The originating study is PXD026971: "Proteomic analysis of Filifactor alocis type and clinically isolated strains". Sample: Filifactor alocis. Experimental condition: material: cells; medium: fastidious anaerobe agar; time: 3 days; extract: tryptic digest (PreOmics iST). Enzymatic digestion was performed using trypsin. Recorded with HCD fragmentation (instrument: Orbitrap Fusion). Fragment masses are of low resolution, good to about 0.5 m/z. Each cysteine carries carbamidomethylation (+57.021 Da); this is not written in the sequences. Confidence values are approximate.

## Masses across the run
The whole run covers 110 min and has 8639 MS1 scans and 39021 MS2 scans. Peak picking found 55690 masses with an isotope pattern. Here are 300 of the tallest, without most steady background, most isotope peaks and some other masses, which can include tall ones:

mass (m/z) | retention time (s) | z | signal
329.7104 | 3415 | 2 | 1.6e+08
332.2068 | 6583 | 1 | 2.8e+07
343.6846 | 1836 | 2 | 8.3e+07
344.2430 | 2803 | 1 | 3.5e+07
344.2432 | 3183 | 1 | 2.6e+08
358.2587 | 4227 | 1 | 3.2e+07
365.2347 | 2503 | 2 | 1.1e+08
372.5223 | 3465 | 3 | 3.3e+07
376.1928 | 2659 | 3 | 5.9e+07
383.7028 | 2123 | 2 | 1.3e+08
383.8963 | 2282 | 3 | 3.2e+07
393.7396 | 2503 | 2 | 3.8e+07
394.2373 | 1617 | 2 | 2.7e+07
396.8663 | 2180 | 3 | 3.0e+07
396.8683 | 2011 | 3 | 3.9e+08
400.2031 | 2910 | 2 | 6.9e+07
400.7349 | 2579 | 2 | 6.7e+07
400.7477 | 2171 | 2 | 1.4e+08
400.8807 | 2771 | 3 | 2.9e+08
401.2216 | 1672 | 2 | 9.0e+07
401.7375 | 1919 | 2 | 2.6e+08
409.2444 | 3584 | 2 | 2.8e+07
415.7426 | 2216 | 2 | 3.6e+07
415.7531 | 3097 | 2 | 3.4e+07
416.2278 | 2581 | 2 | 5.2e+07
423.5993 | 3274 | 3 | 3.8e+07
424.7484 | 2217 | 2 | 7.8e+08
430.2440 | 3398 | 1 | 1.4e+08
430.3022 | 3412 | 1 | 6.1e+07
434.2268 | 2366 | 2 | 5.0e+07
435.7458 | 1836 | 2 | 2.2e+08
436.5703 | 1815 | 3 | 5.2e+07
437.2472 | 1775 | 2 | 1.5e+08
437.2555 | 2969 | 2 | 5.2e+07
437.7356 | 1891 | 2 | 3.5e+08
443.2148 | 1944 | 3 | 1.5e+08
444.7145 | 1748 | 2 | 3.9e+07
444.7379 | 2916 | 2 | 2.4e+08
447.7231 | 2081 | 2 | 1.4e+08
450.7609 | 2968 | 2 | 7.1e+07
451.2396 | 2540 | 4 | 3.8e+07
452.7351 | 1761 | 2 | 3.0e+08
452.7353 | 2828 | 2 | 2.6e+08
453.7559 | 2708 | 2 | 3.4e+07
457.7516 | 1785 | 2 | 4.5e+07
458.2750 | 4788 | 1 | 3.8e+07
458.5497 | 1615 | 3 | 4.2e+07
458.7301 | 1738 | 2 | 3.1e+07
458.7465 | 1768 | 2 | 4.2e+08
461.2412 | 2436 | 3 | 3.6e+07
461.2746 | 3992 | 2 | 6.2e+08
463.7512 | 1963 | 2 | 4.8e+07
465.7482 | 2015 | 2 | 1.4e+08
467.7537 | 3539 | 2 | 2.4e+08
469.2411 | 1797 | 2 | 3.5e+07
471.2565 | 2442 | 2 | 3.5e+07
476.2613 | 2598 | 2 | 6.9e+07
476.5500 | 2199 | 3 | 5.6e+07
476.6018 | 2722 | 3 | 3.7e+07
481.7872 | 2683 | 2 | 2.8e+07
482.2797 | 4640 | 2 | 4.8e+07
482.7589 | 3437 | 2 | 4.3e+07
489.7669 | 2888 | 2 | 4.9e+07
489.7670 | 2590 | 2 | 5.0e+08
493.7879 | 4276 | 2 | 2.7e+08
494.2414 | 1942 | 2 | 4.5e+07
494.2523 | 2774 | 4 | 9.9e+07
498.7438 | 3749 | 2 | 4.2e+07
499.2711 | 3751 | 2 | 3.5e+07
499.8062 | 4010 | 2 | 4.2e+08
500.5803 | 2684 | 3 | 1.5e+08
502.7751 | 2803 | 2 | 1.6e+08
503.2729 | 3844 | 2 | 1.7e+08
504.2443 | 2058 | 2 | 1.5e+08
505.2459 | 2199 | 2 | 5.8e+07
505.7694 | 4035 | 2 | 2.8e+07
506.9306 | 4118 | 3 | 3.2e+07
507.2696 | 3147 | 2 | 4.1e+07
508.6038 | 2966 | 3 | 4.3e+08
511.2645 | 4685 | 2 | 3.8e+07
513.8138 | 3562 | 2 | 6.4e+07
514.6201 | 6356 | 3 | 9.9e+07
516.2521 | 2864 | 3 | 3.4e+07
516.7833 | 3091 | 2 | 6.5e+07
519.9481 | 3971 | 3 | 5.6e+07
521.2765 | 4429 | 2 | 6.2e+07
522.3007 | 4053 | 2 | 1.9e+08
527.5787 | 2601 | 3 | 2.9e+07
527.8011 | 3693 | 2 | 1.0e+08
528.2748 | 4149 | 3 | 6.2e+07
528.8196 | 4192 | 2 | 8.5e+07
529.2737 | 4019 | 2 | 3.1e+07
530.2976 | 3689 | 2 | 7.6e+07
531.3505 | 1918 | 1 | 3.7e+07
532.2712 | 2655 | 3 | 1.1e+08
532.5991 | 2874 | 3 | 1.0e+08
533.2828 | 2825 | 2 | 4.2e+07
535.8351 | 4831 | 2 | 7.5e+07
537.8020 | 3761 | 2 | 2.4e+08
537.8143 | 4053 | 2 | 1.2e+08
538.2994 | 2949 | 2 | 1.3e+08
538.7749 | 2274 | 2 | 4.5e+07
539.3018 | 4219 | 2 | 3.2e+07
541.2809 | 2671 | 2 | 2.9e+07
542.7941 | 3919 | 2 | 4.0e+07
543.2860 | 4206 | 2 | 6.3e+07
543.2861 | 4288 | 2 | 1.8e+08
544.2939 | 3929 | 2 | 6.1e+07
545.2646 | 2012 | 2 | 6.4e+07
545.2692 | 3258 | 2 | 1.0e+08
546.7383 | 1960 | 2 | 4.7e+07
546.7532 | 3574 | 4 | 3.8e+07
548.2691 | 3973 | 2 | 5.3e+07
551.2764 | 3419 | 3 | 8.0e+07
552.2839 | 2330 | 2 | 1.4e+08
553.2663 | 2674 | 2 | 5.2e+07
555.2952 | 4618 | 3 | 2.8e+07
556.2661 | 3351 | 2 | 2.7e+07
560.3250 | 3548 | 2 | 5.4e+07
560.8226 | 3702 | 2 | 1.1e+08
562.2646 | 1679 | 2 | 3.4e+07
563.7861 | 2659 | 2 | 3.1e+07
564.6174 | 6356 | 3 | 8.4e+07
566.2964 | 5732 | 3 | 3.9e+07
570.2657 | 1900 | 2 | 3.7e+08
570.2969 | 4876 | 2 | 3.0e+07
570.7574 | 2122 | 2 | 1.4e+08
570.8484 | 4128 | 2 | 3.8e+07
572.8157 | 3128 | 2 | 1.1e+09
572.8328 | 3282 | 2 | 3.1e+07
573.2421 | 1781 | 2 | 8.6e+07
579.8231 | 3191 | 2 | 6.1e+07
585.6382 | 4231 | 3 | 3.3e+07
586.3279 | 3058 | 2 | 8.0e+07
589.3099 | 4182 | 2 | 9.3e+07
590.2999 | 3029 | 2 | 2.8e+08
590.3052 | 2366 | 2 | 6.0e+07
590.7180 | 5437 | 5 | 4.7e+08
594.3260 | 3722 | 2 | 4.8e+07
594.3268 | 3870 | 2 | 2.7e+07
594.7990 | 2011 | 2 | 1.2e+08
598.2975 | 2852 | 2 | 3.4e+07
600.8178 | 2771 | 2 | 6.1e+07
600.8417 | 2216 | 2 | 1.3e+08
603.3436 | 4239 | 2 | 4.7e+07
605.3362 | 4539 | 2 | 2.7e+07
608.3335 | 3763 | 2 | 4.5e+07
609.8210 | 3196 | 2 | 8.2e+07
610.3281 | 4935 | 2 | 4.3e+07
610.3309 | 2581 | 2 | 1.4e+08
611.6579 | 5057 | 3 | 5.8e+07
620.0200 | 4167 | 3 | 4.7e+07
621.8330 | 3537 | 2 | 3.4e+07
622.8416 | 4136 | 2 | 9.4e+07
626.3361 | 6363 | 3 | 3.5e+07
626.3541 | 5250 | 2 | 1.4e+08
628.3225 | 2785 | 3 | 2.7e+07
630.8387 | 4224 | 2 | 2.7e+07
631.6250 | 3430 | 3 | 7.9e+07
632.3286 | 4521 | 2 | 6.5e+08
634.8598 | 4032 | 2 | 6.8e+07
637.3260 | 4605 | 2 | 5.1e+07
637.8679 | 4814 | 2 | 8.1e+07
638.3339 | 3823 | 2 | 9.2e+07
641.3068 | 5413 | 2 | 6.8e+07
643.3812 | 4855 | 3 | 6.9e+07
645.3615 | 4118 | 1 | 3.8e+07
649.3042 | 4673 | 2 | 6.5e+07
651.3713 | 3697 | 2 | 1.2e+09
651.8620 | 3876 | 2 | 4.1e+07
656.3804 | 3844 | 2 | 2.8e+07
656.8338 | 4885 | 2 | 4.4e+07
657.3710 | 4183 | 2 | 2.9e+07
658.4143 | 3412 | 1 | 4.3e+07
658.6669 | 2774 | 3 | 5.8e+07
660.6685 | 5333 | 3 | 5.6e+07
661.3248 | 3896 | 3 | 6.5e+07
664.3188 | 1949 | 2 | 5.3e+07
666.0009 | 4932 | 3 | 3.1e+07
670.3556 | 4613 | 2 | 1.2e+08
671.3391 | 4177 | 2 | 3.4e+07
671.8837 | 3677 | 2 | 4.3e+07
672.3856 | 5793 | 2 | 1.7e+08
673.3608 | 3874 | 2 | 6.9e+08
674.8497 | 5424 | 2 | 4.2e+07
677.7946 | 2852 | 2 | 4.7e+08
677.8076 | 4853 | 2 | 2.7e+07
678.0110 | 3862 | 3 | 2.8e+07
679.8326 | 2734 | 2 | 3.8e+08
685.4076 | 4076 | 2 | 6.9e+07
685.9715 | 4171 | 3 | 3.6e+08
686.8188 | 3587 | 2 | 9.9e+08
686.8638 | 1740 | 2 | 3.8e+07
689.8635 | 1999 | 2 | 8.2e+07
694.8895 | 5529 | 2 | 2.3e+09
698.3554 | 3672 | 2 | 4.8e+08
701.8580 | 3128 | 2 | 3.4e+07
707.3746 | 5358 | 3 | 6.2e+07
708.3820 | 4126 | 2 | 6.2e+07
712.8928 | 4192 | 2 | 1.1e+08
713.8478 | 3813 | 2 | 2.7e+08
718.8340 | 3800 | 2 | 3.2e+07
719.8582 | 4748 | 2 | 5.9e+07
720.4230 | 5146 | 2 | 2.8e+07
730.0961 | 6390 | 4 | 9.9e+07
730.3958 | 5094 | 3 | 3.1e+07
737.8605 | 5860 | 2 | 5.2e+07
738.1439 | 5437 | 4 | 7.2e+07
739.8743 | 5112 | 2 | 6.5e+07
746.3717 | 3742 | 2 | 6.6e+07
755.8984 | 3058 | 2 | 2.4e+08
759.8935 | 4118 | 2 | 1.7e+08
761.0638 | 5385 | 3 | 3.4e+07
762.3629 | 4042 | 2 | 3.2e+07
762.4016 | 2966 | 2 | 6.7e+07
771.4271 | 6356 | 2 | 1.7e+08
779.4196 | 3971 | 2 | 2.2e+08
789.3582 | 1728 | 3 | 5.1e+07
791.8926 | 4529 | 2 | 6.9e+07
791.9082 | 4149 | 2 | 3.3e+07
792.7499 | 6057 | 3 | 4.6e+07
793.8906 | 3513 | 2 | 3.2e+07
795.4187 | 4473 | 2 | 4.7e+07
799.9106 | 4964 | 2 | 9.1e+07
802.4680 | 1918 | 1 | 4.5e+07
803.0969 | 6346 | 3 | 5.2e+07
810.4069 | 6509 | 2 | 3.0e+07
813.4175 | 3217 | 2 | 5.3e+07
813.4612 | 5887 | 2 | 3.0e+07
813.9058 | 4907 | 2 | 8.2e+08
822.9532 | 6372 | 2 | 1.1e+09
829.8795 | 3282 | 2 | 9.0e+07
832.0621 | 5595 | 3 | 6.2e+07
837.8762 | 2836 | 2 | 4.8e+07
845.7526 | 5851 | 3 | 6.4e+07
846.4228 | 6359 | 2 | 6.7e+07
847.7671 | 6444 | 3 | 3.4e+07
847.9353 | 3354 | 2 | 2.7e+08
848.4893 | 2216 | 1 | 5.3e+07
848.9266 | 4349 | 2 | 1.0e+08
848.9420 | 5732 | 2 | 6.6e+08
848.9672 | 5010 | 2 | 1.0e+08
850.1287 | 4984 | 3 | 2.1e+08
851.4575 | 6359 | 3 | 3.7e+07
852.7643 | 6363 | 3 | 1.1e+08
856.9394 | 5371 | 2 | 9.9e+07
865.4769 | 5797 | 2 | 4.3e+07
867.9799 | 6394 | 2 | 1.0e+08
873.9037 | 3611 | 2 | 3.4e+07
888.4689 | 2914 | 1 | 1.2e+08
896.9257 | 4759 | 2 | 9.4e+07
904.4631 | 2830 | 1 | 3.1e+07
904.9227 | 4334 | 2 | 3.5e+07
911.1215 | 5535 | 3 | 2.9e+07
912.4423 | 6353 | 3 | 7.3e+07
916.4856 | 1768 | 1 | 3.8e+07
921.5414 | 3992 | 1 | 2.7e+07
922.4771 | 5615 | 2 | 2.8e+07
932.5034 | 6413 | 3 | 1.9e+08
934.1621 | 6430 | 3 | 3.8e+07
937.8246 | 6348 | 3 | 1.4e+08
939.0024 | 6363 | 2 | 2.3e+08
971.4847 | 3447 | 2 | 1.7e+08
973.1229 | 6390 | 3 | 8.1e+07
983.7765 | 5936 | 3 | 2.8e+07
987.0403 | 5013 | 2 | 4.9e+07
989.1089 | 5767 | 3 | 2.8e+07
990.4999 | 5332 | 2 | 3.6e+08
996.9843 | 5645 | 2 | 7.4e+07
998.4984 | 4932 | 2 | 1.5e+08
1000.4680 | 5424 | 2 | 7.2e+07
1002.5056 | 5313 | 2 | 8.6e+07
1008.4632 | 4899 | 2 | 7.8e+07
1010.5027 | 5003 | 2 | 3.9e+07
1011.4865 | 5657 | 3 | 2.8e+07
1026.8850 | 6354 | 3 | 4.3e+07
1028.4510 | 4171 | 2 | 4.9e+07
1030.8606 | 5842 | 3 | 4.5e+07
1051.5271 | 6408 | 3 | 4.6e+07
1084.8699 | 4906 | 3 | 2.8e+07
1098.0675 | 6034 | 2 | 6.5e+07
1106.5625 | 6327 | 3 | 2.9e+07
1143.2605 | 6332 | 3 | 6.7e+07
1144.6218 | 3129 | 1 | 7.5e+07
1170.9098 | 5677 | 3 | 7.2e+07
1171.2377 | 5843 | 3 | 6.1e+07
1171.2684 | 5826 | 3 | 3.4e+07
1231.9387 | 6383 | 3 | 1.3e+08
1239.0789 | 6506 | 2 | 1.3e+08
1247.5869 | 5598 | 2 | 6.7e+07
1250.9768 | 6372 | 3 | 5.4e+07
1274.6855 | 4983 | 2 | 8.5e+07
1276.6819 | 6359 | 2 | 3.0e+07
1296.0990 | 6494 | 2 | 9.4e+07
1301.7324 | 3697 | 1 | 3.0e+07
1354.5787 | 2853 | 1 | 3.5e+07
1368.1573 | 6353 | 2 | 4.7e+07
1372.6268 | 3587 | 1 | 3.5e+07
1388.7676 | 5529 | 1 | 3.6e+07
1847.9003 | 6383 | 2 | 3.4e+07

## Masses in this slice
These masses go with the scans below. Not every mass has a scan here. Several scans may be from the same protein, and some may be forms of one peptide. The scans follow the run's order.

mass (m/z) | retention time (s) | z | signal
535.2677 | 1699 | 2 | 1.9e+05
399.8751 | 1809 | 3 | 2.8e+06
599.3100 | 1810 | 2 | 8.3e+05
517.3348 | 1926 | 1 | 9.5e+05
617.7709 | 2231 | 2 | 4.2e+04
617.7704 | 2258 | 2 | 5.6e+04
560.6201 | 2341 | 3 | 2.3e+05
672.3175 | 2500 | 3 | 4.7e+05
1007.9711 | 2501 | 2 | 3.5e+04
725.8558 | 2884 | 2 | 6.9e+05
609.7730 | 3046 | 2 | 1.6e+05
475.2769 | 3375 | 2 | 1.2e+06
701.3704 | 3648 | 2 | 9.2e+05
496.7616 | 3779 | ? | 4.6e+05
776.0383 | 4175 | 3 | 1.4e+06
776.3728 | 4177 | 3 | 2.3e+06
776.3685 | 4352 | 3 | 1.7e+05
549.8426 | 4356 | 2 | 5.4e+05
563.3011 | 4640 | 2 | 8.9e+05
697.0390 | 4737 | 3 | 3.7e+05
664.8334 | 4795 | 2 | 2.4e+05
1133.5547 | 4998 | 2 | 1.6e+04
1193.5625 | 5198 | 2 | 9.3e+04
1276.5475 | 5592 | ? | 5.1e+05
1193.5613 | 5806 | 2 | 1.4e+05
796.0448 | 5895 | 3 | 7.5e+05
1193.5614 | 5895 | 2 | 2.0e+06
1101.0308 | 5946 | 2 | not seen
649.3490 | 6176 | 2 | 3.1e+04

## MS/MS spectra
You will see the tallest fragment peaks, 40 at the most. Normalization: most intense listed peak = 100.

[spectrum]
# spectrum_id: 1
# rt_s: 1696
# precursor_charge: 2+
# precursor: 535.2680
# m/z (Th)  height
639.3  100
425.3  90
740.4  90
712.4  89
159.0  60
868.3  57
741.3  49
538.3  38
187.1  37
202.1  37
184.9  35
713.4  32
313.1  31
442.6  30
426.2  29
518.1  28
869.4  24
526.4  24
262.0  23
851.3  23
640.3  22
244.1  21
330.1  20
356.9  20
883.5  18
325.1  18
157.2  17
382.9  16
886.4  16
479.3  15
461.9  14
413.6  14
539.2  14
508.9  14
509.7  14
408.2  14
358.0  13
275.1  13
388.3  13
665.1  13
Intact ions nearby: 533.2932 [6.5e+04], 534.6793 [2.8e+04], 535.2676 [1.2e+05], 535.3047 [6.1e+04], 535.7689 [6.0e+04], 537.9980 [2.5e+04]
Ions assigned: 262.0: y2 +SR, 425.3: y3 +Y, 538.3: y4 +L, 639.3: y5 +T, 740.4: y6 +T, 868.3: y7 +Q, 202.1: b2 +SN, 330.1: b3 +Q, 157.2: y1-H2O, 244.1: y2-H2O, 408.2: y3-NH3, 184.9: b2-NH3, 313.1: b3-NH3, 526.4: prec-H2O²⁺, 426.2: y3 13C, 539.2: y4 13C, 640.3: y5 13C, 741.3: y6 13C, 869.4: y7 13C
Sequence: SNQTTLYSR (99%)
Source protein: Polysaccharide deacetylase (HMPREF0389_00484, D6GSC7)

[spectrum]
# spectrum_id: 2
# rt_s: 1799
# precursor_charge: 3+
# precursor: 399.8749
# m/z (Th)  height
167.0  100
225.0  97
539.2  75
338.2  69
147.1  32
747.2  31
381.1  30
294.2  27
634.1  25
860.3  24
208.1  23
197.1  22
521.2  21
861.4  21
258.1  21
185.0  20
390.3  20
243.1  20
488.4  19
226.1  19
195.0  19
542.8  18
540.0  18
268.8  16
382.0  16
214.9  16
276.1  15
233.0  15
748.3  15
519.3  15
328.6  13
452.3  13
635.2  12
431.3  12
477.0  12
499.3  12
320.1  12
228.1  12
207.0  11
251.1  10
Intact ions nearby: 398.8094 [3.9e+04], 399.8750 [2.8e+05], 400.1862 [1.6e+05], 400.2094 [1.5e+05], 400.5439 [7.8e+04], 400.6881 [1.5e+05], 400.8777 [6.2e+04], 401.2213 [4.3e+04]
Ions assigned: 147.1: y1 +K, 276.1: y2 +E, 519.3: y4 +EN, 634.1: y5 +D, 747.2: y6 +L, 860.3: y7 +I, 499.3: y8²⁺ +H, 542.8: y9²⁺ +S, 338.2: b3 +ISH, 320.1: b3-H2O, 635.2: y5 13C, 748.3: y6 13C
Sequence: ISHILDENEK (99%)
Source protein: DUF948 domain-containing protein (HMPREF0389_01181, D6GSU4)

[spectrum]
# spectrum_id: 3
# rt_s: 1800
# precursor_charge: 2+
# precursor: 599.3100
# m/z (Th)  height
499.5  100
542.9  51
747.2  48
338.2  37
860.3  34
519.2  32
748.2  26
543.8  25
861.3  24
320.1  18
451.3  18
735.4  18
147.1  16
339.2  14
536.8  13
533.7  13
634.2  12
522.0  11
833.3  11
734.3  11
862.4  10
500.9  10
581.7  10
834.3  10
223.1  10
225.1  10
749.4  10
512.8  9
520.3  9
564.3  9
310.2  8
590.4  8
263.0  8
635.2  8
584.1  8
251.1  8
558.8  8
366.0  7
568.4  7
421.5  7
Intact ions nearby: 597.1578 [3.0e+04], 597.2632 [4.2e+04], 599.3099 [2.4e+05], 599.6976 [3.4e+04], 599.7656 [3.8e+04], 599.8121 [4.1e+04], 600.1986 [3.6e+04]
The same neutral mass as scan 2, at another charge and at about the same time. The peaks in common include that scan's b3, y1, y4, y5, y6, y7, y8²⁺ and y9²⁺.
Ions assigned: 147.1: y1 +K, 519.2: y4 +ENE, 634.2: y5 +D, 747.2: y6 +L, 860.3: y7 +I, 499.5: y8²⁺ +H, 542.9: y9²⁺ +S, 338.2: b3 +ISH, 451.3: b4 +I, 564.3: b5 +L, 320.1: b3-H2O, 310.2: a3, 590.4: prec-H2O²⁺, 520.3: y4 13C, 748.2: y6 13C
Sequence: ISHILDENEK (99%)
Source protein: DUF948 domain-containing protein (HMPREF0389_01181, D6GSU4)

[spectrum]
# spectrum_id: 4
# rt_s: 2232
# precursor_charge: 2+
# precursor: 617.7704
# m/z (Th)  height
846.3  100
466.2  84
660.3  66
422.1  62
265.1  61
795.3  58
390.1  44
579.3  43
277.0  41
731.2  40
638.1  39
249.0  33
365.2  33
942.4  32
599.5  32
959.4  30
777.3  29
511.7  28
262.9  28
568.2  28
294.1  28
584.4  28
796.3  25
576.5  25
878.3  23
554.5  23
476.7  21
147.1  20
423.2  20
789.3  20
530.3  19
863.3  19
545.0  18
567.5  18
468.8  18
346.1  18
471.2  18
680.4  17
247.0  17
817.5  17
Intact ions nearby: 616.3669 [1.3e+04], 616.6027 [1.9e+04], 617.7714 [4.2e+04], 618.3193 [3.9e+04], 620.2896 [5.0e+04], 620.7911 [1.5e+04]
Ions assigned: 147.1: y1 +K, 294.1: y2 +M(+15.99), 365.2: y3 +A, 466.2: y4 +T, 579.3: y5 +L, 680.4: y6 +T, 795.3: y7 +D, 942.4: y8 +M(+15.99), 777.3: y7-H2O, 422.1: b3-H2O, 265.1: a2, 423.2: b3-H2O 13C, 796.3: y7 13C
Sequence: EYM(+15.99)DTLTAM(+15.99)K (99%)
Source protein: Polysaccharide deacetylase (HMPREF0389_00484, D6GSC7)

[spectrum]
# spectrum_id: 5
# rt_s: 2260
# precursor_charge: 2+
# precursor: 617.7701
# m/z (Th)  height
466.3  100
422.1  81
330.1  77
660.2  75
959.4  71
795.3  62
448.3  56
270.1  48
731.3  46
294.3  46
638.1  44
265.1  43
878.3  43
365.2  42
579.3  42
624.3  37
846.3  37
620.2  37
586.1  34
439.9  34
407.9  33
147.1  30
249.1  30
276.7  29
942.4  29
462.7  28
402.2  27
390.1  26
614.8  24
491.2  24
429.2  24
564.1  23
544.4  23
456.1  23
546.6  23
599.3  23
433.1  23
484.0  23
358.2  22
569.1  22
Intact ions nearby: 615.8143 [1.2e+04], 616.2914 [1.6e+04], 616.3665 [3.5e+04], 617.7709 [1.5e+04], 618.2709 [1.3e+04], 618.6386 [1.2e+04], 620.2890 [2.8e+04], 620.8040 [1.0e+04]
Same precursor as scan 4 and at about the same time. Recurring here: that scan's y1, y2, y3, y4, y5, y7 and y8.
Ions assigned: 147.1: y1 +K, 294.3: y2 +M(+15.99), 365.2: y3 +A, 466.3: y4 +T, 579.3: y5 +L, 795.3: y7 +DT, 942.4: y8 +M(+15.99), 462.7: y8-H2O²⁺, 544.4: y9-H2O²⁺, 422.1: b3-H2O, 265.1: a2
Sequence: EYM(+15.99)DTLTAM(+15.99)K (99%)
Source protein: Polysaccharide deacetylase (HMPREF0389_00484, D6GSC7)

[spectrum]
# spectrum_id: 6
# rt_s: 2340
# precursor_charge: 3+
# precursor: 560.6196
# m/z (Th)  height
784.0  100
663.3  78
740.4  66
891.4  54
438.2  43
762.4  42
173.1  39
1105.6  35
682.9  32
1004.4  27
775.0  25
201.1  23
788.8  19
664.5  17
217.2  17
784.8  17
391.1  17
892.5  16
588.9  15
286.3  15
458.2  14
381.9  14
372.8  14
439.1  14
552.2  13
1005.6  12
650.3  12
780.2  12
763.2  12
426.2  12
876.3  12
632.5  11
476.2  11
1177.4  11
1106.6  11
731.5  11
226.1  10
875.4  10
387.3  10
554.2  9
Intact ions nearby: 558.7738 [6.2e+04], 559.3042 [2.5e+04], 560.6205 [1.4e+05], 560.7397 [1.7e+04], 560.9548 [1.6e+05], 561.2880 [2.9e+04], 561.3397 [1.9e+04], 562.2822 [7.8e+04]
Ions assigned: 663.3: y6, 762.4: y7 +V, 381.9: y7²⁺, 891.4: y8 +E, 1004.4: y9 +I, 1105.6: y10 +T, 588.9: y11²⁺ +A, 632.5: y12²⁺ +S, 682.9: y13²⁺ +T, 740.4: y14²⁺ +D, 784.0: y15²⁺ +S, 201.1: b2 +LS, 731.5: y14-H2O²⁺, 775.0: y15-H2O²⁺, 173.1: a2, 476.2: a5, 664.5: y6 13C, 763.2: y7 13C, 892.5: y8 13C, 1005.6: y9 13C, 1106.6: y10 13C
Sequence: LSDTSATIEVGSDRTK (99%)
Source protein: Preprotein translocase, YajC subunit (yajC, D6GTP1)

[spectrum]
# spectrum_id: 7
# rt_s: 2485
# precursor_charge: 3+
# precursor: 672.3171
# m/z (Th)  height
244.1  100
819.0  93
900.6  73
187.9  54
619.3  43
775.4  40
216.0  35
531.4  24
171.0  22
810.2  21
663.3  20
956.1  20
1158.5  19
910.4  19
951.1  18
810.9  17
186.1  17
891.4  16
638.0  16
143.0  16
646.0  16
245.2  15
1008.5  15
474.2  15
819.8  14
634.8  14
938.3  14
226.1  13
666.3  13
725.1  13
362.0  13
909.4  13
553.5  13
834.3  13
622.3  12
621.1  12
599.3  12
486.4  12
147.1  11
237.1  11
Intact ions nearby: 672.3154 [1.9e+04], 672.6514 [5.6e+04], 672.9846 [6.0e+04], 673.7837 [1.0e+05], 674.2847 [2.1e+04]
Ions assigned: 147.1: y1 +K, 244.1: y2 +P, 531.4: y5 +TSV, 909.4: y8 +NTY, 1008.5: y9 +V, 638.0: y11²⁺ +HE, 725.1: y13²⁺ +SS, 775.4: y14²⁺ +T, 819.0: y15²⁺ +S, 900.6: y16²⁺ +Y, 951.1: y17²⁺ +T, 216.0: b2 +NT, 226.1: y2-H2O, 362.0: b3-NH3, 187.9: a2, 891.4: y8-H2O or y16-H2O²⁺, 666.3: prec-H2O³⁺
Sequence: NTYSTSSHEVNTYTSVPK (99%)
Source protein: Polysaccharide deacetylase (HMPREF0389_00484, D6GSC7)

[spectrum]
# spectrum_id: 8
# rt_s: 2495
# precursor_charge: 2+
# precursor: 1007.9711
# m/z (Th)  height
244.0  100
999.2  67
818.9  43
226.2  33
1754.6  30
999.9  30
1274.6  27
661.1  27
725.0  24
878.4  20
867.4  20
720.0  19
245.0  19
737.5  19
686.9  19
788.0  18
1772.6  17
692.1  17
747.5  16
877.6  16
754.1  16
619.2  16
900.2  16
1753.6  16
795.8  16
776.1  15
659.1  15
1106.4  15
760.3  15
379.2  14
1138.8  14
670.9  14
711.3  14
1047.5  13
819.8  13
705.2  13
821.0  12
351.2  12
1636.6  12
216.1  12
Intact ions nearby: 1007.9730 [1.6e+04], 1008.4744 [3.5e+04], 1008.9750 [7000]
The same neutral mass as scan 7, at another charge and at about the same time. The peaks in common include that scan's b2, y2, y13²⁺ and y15²⁺.
Ions assigned: 244.0: y2 +PK, 1274.6: y11, 725.0: y13²⁺ +SS, 1636.6: y15 +ST, 818.9: y15²⁺, 216.1: b2 +NT, 379.2: b3 +Y, 878.4: b8, 1106.4: b10 +EV, 226.2: y2-H2O, 1753.6: b16-H2O, 351.2: a3, 999.2: prec-H2O²⁺, 999.9: prec-NH3²⁺
Sequence: NTYSTSSHEVNTYTSVPK (99%)
Source protein: Polysaccharide deacetylase (HMPREF0389_00484, D6GSC7)

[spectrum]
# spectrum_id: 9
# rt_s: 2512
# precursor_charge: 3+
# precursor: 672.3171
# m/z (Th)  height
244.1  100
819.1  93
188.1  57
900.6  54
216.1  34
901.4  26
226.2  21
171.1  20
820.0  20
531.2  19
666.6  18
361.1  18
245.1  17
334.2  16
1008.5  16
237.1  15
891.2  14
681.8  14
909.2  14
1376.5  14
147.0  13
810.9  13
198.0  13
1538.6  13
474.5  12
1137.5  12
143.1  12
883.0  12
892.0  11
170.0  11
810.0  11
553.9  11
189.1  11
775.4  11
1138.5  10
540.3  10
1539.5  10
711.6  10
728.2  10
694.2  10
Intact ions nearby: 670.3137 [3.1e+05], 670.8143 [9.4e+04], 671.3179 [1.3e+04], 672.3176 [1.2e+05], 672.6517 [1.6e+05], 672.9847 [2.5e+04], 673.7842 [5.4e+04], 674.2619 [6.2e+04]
Same precursor as scan 7 and at about the same time. Recurring here: that scan's b2, y1, y2, y5, y9, y14²⁺, y15²⁺ and y16²⁺.
Ions assigned: 147.0: y1 +K, 244.1: y2 +P, 531.2: y5 +TSV, 694.2: y6 +Y, 1008.5: y9 +VNT, 1137.5: y10 +E, 681.8: y12²⁺ +SH, 775.4: y14²⁺ +TS, 819.1: y15²⁺ +S, 900.6: y16²⁺ +Y, 216.1: b2 +NT, 553.9: b10²⁺, 810.0: y15-H2O²⁺, 198.0: b2-H2O, 361.1: b3-H2O, 188.1: a2, 666.6: prec-H2O³⁺, 1138.5: y10 13C
Sequence: NTYSTSSHEVNTYTSVPK (99%)
Source protein: Polysaccharide deacetylase (HMPREF0389_00484, D6GSC7)

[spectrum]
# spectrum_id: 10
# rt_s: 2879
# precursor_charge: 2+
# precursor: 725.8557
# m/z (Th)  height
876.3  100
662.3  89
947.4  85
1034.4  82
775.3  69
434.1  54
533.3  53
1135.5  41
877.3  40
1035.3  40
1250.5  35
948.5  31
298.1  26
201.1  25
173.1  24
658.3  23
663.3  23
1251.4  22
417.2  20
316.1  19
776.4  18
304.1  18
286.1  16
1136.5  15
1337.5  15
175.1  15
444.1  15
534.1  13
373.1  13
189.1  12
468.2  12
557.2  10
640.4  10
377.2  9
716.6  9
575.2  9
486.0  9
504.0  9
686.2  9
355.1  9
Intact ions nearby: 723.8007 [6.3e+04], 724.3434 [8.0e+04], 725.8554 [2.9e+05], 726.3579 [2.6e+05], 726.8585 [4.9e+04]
Relative to scan 6, this peptide measures about 229.14 Da lighter. Shared peaks include that scan's b2. Moved by the same mass: that scan's y6 to 434.1 (y4 here), y7 to 533.3 (y5 here), y8 to 662.3 (y6 here), y9 to 775.3 (y7 here), y10 to 876.3 (y8 here).
Ions assigned: 175.1: y1 +R, 377.2: y3 +SD, 434.1: y4 +G, 533.3: y5 +V, 662.3: y6 +E, 775.3: y7 +I, 876.3: y8 +T, 947.4: y9 +A, 1034.4: y10 +S, 1135.5: y11 +T, 1250.5: y12 +D, 1337.5: y13 +S, 201.1: b2 +LS, 316.1: b3 +D, 417.2: b4 +T, 504.0: b5 +S, 575.2: b6 +A, 298.1: b3-H2O, 486.0: b5-H2O, 557.2: b6-H2O, 658.3: b7-H2O, 173.1: a2, 716.6: prec-H2O²⁺, 534.1: y5 13C, 663.3: y6 13C, 776.4: y7 13C, 877.3: y8 13C, 948.5: y9 13C, 1035.3: y10 13C, 1136.5: y11 13C, 1251.4: y12 13C
Sequence: LSDTSATIEVGSDR (99%)
Source protein: Preprotein translocase, YajC subunit (yajC, D6GTP1)

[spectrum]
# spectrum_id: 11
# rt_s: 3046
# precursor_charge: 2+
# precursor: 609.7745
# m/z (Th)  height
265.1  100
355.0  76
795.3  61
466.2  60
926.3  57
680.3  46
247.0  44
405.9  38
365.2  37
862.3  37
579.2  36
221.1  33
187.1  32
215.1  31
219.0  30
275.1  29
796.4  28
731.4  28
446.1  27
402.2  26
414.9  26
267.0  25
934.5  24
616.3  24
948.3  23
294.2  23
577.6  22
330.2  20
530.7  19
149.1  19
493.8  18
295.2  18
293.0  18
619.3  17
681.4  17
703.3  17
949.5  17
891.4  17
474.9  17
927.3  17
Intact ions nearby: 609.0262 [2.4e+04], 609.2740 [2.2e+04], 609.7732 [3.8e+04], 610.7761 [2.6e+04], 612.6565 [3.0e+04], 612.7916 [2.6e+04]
Against scan 5, the neutral mass is about 15.99 Da lighter. Recurring here: that scan's y2, y3, y4, y5 and y7. Moved by the same mass: that scan's y8 to 926.3.
Ions assigned: 294.2: y2 +M(+15.99)K, 365.2: y3 +A, 466.2: y4 +T, 579.2: y5 +L, 680.3: y6 +T, 795.3: y7 +D, 926.3: y8 +M, 293.0: b2 +EY, 275.1: b2-H2O, 265.1: a2, 681.4: y6 13C, 796.4: y7 13C, 927.3: y8 13C
Sequence: EYMDTLTAM(+15.99)K (99%)
Source protein: Polysaccharide deacetylase (HMPREF0389_00484, D6GSC7)

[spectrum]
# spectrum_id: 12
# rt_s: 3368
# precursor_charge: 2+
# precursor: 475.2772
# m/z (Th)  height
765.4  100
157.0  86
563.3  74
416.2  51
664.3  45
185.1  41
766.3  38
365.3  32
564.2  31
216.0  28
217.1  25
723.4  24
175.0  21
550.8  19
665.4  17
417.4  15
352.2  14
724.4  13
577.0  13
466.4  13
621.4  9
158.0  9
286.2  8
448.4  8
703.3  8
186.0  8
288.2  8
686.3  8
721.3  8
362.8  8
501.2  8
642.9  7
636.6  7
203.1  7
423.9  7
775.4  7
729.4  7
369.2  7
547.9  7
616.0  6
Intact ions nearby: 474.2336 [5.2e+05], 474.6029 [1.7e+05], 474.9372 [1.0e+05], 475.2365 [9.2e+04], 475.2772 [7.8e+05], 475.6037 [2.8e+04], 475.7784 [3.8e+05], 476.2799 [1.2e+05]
Ions assigned: 175.0: y1 +R, 288.2: y2 +I, 416.2: y4 +GA, 563.3: y5 +F, 664.3: y6 +T, 765.4: y7 +T, 185.1: b2 +AL, 286.2: b3 +T, 775.4: b8, 369.2: b4-H2O, 157.0: a2 or y1-H2O, 466.4: prec-H2O²⁺, 417.4: y4 13C, 564.2: y5 13C, 665.4: y6 13C, 766.3: y7 13C
Sequence: ALTTFGAIR (99%)
Source protein: DUF948 domain-containing protein (HMPREF0389_01181, D6GSU4)

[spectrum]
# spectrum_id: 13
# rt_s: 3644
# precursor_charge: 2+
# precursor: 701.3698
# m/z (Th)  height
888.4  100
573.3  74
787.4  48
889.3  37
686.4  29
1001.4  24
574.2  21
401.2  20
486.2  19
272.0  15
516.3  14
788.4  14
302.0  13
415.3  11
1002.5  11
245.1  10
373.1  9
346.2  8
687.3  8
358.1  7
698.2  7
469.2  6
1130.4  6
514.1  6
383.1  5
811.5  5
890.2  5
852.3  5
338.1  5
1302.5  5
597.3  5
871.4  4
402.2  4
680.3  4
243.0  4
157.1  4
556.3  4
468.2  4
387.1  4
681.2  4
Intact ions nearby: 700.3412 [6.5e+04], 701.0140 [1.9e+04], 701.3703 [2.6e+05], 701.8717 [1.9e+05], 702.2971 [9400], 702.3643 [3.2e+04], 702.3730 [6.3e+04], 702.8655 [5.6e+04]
Ions assigned: 346.2: y3 +NGR, 516.3: y5 +GI, 573.3: y6 +G, 686.4: y7 +I, 787.4: y8 +T, 888.4: y9 +T, 1001.4: y10 +I, 1130.4: y11 +E, 1302.5: y13 +GD, 272.0: b3 +VGD, 401.2: b4 +E, 514.1: b5 +I, 556.3: y6-NH3, 871.4: y9-NH3, 383.1: b4-H2O, 597.3: b6-H2O, 698.2: b7-H2O, 811.5: b8-H2O, 373.1: a4, 486.2: a5, 402.2: b4 13C, 574.2: y6 13C, 687.3: y7 13C, 788.4: y8 13C, 889.3: y9 13C, 1002.5: y10 13C
Sequence: VGDEITTIGGINGR (99%)
Source protein: Preprotein translocase, YajC subunit (yajC, D6GTP1)

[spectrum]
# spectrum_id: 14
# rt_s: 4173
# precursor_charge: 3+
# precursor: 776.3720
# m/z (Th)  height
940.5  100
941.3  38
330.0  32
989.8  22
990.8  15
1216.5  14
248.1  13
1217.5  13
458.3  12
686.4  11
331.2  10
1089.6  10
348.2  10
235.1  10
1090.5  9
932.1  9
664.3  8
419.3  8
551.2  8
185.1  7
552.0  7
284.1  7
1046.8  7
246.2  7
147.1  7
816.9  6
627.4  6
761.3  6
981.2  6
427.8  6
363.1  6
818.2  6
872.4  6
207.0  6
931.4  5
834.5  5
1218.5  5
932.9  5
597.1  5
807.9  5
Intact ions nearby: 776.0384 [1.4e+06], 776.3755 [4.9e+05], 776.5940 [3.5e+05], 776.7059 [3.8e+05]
Ions assigned: 147.1: y1 +K, 248.1: y2 +T, 363.1: y3 +D, 597.1: y5 +AY, 1216.5: y11, 834.5: y15²⁺, 940.5: y17²⁺ +PD, 627.4: y17³⁺, 989.8: y18²⁺ +V, 235.1: b2 +FS, 348.2: b3 +I, 931.4: y17-H2O²⁺, 207.0: a2, 419.3: a4, 330.0: b6²⁺ or b3-H2O, 1217.5: y11 13C
Sequence: FSIVPDSNHIGAAQEYAYDTK via the M+1 peak (99%)
Source protein: Polysaccharide deacetylase (HMPREF0389_00484, D6GSC7)

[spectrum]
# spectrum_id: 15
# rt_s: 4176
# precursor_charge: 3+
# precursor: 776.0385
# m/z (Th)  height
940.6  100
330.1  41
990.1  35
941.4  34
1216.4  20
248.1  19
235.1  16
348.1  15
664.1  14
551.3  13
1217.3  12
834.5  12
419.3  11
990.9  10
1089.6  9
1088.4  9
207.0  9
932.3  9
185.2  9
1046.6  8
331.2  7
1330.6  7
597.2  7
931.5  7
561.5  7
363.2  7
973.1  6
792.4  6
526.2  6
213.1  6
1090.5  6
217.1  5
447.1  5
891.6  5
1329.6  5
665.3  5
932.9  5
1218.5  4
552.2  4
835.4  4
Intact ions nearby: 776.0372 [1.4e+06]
Ions assigned: 248.1: y2 +TK, 363.2: y3 +D, 526.2: y4 +Y, 597.2: y5 +A, 1088.4: y9, 1216.4: y11 +GA, 1329.6: y12 +I, 834.5: y15²⁺ +SNH, 940.6: y17²⁺ +PD, 990.1: y18²⁺ +V, 1046.6: y19²⁺ +I, 235.1: b2 +FS, 348.1: b3 +I, 447.1: b4 +V, 931.5: y17-H2O²⁺, 217.1: b2-H2O, 207.0: a2, 330.1: b3-H2O or b6²⁺, 1217.3: y11 13C
Sequence: FSIVPDSNHIGAAQEYAYDTK (99%)
Source protein: Polysaccharide deacetylase (HMPREF0389_00484, D6GSC7)

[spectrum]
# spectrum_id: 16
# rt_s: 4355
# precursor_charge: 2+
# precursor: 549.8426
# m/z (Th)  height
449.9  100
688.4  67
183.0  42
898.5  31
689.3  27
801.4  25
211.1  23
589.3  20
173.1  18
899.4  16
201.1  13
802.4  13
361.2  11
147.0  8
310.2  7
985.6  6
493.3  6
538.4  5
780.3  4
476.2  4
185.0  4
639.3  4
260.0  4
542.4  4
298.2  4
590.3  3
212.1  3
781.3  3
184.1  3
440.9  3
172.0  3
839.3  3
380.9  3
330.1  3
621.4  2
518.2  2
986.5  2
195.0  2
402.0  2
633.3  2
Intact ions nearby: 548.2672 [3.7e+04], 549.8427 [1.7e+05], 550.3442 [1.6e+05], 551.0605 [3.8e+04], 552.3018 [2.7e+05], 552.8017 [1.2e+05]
Ions assigned: 147.0: y1 +K, 260.0: y2 +L, 361.2: y3 +T, 476.2: y4 +D, 589.3: y5 +L, 688.4: y6 +V, 801.4: y7 +I, 898.5: y8 +P, 449.9: y8²⁺, 985.6: y9 +S, 201.1: b2 +IS, 298.2: b3 +P, 839.3: b8, 183.0: b2-H2O, 173.1: a2, 590.3: y5 13C, 689.3: y6 13C, 802.4: y7 13C, 899.4: y8 13C, 986.5: y9 13C
Sequence: ISPIVLDTLK (99%)
Source protein: Polysaccharide deacetylase (HMPREF0389_00484, D6GSC7)

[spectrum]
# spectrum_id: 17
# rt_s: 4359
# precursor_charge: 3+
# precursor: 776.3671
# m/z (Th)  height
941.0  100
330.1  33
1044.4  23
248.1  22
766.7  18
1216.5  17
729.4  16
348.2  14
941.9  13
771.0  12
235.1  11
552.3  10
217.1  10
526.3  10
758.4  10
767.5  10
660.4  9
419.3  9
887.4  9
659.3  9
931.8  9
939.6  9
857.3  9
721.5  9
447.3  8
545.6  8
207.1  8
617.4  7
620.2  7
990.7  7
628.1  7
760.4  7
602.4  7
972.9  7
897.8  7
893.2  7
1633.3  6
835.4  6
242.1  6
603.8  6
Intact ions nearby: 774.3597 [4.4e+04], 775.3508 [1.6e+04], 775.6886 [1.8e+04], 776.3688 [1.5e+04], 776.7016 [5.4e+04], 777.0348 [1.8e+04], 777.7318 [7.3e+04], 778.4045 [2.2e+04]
Against scan 15, this peptide measures about 0.99 Da heavier. The peaks in common include scan 15's b2, b3, b4, y2, y4, y11 and y17²⁺.
Ions assigned: 248.1: y2 +TK, 526.3: y4 +YD, 760.4: y6 +YA, 1216.5: y11, 835.4: y15²⁺, 941.0: y17²⁺ +PD, 990.7: y18²⁺ +V, 235.1: b2 +FS, 348.2: b3 +I, 447.3: b4 +V, 659.3: b6 +PD, 620.2: b12²⁺, 721.5: y20-H2O³⁺, 217.1: b2-H2O, 207.1: a2, 419.3: a4, 330.1: b6²⁺ or b3-H2O, 857.3: b16-H2O²⁺ or b16-NH3²⁺
Sequence: FSIVPDSN(+0.98)HIGAAQEYAYDTK (60%); alternatively other (40%)
Source protein: Polysaccharide deacetylase (HMPREF0389_00484, D6GSC7), if the peptide is right

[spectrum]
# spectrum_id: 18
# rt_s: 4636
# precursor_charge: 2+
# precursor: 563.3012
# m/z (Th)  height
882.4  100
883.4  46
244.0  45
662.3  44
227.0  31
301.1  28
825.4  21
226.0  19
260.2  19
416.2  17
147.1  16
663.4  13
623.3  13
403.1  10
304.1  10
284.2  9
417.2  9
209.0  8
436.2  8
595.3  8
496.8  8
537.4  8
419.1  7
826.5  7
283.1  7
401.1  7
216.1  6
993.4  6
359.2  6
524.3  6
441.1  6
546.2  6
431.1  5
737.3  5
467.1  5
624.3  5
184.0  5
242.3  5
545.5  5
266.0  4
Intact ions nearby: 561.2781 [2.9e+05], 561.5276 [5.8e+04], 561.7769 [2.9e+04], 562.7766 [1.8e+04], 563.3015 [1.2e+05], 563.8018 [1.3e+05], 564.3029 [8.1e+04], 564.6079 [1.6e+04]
Ions assigned: 147.1: y1 +K, 260.2: y2 +L, 359.2: y3 +V, 416.2: y4 +G, 662.3: y6 +VF, 825.4: y7 +Y, 882.4: y8 +G, 244.0: b2 +DQ, 301.1: b3 +G, 242.3: y2-H2O, 993.4: y9-NH3, 226.0: b2-H2O, 227.0: b2-NH3, 283.1: b3-H2O, 284.2: b3-NH3, 546.2: b5-NH3, 216.1: a2, 436.2: a4, 663.4: y6 13C, 826.5: y7 13C, 883.4: y8 13C
Sequence: DQGYVFGVLK (99%)
Source protein: Polysaccharide deacetylase (HMPREF0389_00484, D6GSC7)

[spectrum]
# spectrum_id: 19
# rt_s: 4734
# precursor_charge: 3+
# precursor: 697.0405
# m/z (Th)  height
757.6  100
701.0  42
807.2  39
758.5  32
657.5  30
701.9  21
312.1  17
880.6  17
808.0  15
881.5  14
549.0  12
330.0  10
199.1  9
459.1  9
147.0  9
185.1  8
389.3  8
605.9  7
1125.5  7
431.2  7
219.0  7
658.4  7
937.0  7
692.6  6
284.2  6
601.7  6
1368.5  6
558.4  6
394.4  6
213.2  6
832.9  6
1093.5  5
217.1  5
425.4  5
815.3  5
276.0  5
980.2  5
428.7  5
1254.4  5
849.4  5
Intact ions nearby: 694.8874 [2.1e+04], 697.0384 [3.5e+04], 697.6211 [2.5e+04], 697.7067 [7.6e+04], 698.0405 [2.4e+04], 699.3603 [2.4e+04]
Ions assigned: 147.0: y1 +K, 276.0: y2 +E, 389.3: y3 +L, 657.5: y11²⁺, 701.0: y12²⁺ +S, 757.6: y13²⁺ +L, 807.2: y14²⁺ +V, 880.6: y15²⁺ +F, 937.0: y16²⁺ +L, 217.1: b2 +ES, 330.0: b3 +L, 199.1: b2-H2O, 312.1: b3-H2O, 459.1: b4-H2O
Sequence: ESLFVLSPVNRPTEMLEK (99%)
Source protein: Polysaccharide deacetylase (HMPREF0389_00484, D6GSC7)

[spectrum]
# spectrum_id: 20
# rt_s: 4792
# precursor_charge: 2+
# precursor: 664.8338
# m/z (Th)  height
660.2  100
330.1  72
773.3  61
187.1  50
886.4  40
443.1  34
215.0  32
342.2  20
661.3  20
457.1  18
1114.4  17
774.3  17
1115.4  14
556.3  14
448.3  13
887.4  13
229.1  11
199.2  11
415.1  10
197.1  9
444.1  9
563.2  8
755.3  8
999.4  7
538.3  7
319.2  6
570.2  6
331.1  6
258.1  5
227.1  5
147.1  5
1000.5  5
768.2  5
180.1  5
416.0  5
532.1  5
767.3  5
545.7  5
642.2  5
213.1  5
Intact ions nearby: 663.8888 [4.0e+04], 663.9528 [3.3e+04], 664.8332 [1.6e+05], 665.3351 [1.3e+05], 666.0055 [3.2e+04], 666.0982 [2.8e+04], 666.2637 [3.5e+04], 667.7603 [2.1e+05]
Ions assigned: 147.1: y1 +K, 319.2: y3 +DG, 448.3: y4 +E, 563.2: y5 +D, 660.2: y6 +P, 773.3: y7 +L, 886.4: y8 +L, 999.4: y9 +L, 1114.4: y10 +D, 215.0: b2 +DV, 330.1: b3 +D, 443.1: b4 +L, 556.3: b5 +L, 642.2: y6-H2O, 755.3: y7-H2O, 197.1: b2-H2O, 538.3: b5-H2O, 187.1: a2, 415.1: a4, 444.1: b4 13C, 661.3: y6 13C, 774.3: y7 13C, 887.4: y8 13C, 1000.5: y9 13C, 1115.4: y10 13C
Sequence: DVDLLLPDEDGK (99%)
Source protein: Aspartate racemase (HMPREF0389_01587, D6GTZ7)

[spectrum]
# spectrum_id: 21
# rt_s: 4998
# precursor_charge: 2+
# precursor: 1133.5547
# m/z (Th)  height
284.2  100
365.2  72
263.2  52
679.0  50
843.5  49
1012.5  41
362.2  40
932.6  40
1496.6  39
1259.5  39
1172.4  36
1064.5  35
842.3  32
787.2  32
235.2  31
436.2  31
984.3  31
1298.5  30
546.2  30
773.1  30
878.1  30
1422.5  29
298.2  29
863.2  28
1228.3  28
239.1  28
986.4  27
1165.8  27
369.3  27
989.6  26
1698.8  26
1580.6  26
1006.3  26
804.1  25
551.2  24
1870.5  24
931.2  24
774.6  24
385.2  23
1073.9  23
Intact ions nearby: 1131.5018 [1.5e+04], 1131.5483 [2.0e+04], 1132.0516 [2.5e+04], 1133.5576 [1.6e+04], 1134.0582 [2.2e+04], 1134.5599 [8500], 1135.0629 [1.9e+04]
Ions assigned: 365.2: y3 +FAK, 436.2: y4 +A, 551.2: y5 +D, 679.0: y6 +Q, 842.3: y7 +Y, 1012.5: y9 +GL, 1172.4: y10 +C, 1259.5: y11 +S, 1422.5: y12 +Y, 1580.6: y14 +GT, 284.2: b3 +VAL, 989.6: b10-H2O, 1698.8: b16-NH3, 369.3: a4
Sequence: VALISTTGTYSCGLYQDAFAK (99%)
Source protein: Aspartate racemase (HMPREF0389_01587, D6GTZ7)

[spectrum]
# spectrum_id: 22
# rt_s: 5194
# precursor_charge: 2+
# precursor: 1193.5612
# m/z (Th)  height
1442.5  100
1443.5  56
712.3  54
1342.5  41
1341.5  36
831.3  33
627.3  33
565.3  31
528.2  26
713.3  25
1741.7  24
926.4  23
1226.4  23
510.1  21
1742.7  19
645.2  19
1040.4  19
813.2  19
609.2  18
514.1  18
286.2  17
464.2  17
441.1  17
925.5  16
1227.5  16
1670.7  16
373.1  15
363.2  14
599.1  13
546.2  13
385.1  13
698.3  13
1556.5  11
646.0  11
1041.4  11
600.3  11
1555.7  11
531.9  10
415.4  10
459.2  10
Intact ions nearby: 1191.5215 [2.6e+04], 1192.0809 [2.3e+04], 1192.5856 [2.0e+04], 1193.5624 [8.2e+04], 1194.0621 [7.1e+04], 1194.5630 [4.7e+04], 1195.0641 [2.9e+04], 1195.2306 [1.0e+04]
Ions assigned: 363.2: y3 +SEK, 464.2: y4 +T, 565.3: y5 +T, 712.3: y6 +F, 925.5: y8 +NV, 1040.4: y9 +D, 1226.4: y11 +SV, 1341.5: y12 +D, 1442.5: y13 +T, 1555.7: y14 +I, 1670.7: y15 +D, 1741.7: y16 +A, 459.2: b4, 546.2: b5 +S, 645.2: b6 +V, 831.3: b8 +AD, 441.1: b4-H2O, 528.2: b5-H2O, 627.3: b6-H2O, 698.3: b7-H2O, 813.2: b8-H2O, 926.4: b9-H2O, 713.3: y6 13C, 1041.4: y9 13C, 1227.5: y11 13C, 1443.5: y13 13C, 1556.5: y14 13C, 1742.7: y16 13C
Sequence: EITDSVADITDSVDNVFTTSEK (99%)
Source protein: DUF948 domain-containing protein (HMPREF0389_01181, D6GSU4)

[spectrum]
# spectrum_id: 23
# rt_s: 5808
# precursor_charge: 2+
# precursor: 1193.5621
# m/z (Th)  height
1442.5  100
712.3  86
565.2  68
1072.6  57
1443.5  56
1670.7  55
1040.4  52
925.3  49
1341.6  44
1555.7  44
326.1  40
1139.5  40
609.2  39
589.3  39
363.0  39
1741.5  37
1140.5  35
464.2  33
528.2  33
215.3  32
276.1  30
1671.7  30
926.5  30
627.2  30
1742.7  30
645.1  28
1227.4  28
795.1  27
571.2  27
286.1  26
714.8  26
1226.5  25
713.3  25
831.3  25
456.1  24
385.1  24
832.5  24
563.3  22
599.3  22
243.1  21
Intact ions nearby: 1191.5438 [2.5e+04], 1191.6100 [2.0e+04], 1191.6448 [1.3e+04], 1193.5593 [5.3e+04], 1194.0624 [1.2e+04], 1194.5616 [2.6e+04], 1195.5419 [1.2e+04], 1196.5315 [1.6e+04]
The same precursor as scan 22, but 10 min later. The peaks in common include scan 22's y6, y8, y9, y11, y12, y13, y14 and y15.
Ions assigned: 276.1: y2 +EK, 363.0: y3 +S, 464.2: y4 +T, 565.2: y5 +T, 712.3: y6 +F, 925.3: y8 +NV, 1040.4: y9 +D, 1139.5: y10 +V, 1226.5: y11 +S, 1341.6: y12 +D, 1442.5: y13 +T, 1555.7: y14 +I, 1670.7: y15 +D, 1072.6: y20²⁺, 243.1: b2 +EI, 645.1: b6, 831.3: b8 +AD, 326.1: b3-H2O, 528.2: b5-H2O, 627.2: b6-H2O, 713.3: y6 13C, 926.5: y8 13C, 1140.5: y10 13C, 1443.5: y13 13C, 1671.7: y15 13C
Sequence: EITDSVADITDSVDNVFTTSEK (99%)
Source protein: DUF948 domain-containing protein (HMPREF0389_01181, D6GSU4)

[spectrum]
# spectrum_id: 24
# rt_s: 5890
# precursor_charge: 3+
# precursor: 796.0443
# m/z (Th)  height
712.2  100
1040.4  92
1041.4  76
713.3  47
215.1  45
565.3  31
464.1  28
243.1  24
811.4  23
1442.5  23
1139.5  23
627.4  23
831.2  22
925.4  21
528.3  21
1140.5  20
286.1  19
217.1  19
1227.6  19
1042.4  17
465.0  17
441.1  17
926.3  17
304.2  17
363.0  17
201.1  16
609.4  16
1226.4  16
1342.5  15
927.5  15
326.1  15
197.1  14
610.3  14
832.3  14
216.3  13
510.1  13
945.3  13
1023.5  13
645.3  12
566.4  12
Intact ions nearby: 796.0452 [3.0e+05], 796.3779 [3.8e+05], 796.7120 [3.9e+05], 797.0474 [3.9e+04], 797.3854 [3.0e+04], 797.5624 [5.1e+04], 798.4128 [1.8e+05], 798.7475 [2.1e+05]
The same neutral mass as scan 23, at another charge. Recurring here: scan 23's y4, y5, y6, y8, y9, y10, y11 and y13.
Ions assigned: 363.0: y3 +SEK, 464.1: y4 +T, 565.3: y5 +T, 712.2: y6 +F, 811.4: y7 +V, 925.4: y8 +N, 1040.4: y9 +D, 1139.5: y10 +V, 1226.4: y11 +S, 1442.5: y13 +TD, 243.1: b2 +EI, 645.3: b6, 831.2: b8 +AD, 1023.5: y9-NH3, 326.1: b3-H2O, 441.1: b4-H2O, 528.3: b5-H2O, 627.4: b6-H2O, 215.1: a2, 566.4: y5 13C, 713.3: y6 13C, 832.3: b8 13C, 1041.4: y9 13C, 1140.5: y10 13C
Sequence: EITDSVADITDSVDNVFTTSEK (99%)
Source protein: DUF948 domain-containing protein (HMPREF0389_01181, D6GSU4)

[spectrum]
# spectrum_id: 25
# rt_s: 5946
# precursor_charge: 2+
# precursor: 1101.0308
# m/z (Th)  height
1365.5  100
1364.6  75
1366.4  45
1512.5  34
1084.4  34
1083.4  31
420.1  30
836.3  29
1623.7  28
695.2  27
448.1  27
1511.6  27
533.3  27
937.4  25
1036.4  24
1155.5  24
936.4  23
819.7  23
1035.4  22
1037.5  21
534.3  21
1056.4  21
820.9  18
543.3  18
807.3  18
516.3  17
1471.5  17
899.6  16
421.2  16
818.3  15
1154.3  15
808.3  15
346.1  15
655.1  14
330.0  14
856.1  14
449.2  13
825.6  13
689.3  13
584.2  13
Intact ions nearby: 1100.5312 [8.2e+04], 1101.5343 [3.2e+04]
Ions assigned: none made
Sequence: unassigned

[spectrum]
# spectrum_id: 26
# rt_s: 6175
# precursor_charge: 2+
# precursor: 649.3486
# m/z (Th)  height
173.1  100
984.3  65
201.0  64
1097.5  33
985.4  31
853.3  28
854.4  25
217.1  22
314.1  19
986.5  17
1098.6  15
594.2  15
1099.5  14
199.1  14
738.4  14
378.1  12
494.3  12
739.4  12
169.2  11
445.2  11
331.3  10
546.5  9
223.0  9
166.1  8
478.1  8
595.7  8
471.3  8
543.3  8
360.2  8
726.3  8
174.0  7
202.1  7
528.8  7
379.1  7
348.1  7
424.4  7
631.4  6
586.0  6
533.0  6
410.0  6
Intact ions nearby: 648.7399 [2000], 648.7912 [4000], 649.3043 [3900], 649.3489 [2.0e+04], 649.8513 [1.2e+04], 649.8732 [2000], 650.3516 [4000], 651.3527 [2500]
Ions assigned: 331.3: y3 +AIK, 494.3: y4 +Y, 738.4: y6 +ML, 853.3: y7 +D, 984.3: y8 +M, 1097.5: y9 +I, 201.0: b2 +SL, 314.1: b3 +I, 445.2: b4 +M, 173.1: a2, 985.4: y8 13C, 1098.6: y9 13C
Sequence: SLIMDMLYAIK (95%)
Source protein: Aspartate racemase (HMPREF0389_01587, D6GTZ7)

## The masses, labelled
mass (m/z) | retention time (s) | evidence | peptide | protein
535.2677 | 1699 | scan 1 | SNQTTLYSR | Polysaccharide deacetylase (D6GSC7)
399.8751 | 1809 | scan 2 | ISHILDENEK | DUF948 domain-containing protein (D6GSU4)
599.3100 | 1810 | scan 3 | ISHILDENEK | DUF948 domain-containing protein (D6GSU4)
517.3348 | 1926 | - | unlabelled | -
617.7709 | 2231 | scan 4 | EYM(+15.99)DTLTAM(+15.99)K | Polysaccharide deacetylase (D6GSC7)
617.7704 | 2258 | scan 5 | EYM(+15.99)DTLTAM(+15.99)K | Polysaccharide deacetylase (D6GSC7)
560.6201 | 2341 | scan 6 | LSDTSATIEVGSDRTK | yajC
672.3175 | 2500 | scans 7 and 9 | NTYSTSSHEVNTYTSVPK | Polysaccharide deacetylase (D6GSC7)
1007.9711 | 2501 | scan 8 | NTYSTSSHEVNTYTSVPK | Polysaccharide deacetylase (D6GSC7)
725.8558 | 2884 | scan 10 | LSDTSATIEVGSDR | yajC
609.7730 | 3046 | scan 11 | EYMDTLTAM(+15.99)K | Polysaccharide deacetylase (D6GSC7)
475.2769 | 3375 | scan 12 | ALTTFGAIR | DUF948 domain-containing protein (D6GSU4)
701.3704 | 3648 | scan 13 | VGDEITTIGGINGR | yajC
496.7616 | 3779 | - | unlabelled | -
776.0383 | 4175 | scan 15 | FSIVPDSNHIGAAQEYAYDTK | Polysaccharide deacetylase (D6GSC7)
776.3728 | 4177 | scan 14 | FSIVPDSNHIGAAQEYAYDTK via the M+1 peak | Polysaccharide deacetylase (D6GSC7)
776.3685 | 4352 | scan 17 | FSIVPDSN(+0.98)HIGAAQEYAYDTK (uncertain) | Polysaccharide deacetylase (D6GSC7), if the peptide is right
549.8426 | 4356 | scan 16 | ISPIVLDTLK | Polysaccharide deacetylase (D6GSC7)
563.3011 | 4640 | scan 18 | DQGYVFGVLK | Polysaccharide deacetylase (D6GSC7)
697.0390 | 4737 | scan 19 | ESLFVLSPVNRPTEMLEK | Polysaccharide deacetylase (D6GSC7)
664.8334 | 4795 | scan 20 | DVDLLLPDEDGK | Aspartate racemase (D6GTZ7)
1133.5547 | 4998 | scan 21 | VALISTTGTYSCGLYQDAFAK | Aspartate racemase (D6GTZ7)
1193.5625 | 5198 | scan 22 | EITDSVADITDSVDNVFTTSEK | DUF948 domain-containing protein (D6GSU4)
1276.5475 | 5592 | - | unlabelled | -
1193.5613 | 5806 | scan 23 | EITDSVADITDSVDNVFTTSEK | DUF948 domain-containing protein (D6GSU4)
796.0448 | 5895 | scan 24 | EITDSVADITDSVDNVFTTSEK | DUF948 domain-containing protein (D6GSU4)
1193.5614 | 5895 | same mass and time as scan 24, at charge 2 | EITDSVADITDSVDNVFTTSEK | DUF948 domain-containing protein (D6GSU4)
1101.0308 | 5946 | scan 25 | unlabelled | -
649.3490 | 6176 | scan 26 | SLIMDMLYAIK | Aspartate racemase (D6GTZ7)

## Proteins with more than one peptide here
- Scans 1, 4, 5, 7, 8, 9, 11, 14, 15, 16, 18 and 19: 7 peptides of Polysaccharide deacetylase (HMPREF0389_00484, D6GSC7). These scans cover residues 5-22, 69-95, 101-121, 152-161, 220-229 and 333-342 of its 342 residues. Scan 17 may belong here too.
- Scans 2, 3, 12, 22, 23 and 24: 3 peptides of DUF948 domain-containing protein (HMPREF0389_01181, D6GSU4). These scans cover residues 34-43, 47-68 and 72-80 of its 85 residues.
- Scans 6, 10 and 13: 3 peptides of Preprotein translocase, YajC subunit (yajC, D6GTP1). These scans cover residues 46-59 and 63-78 of its 92 residues.
- Scans 20, 21 and 26: 3 peptides of Aspartate racemase (HMPREF0389_01587, D6GTZ7). These scans cover residues 124-144 and 147-169 of its 233 residues.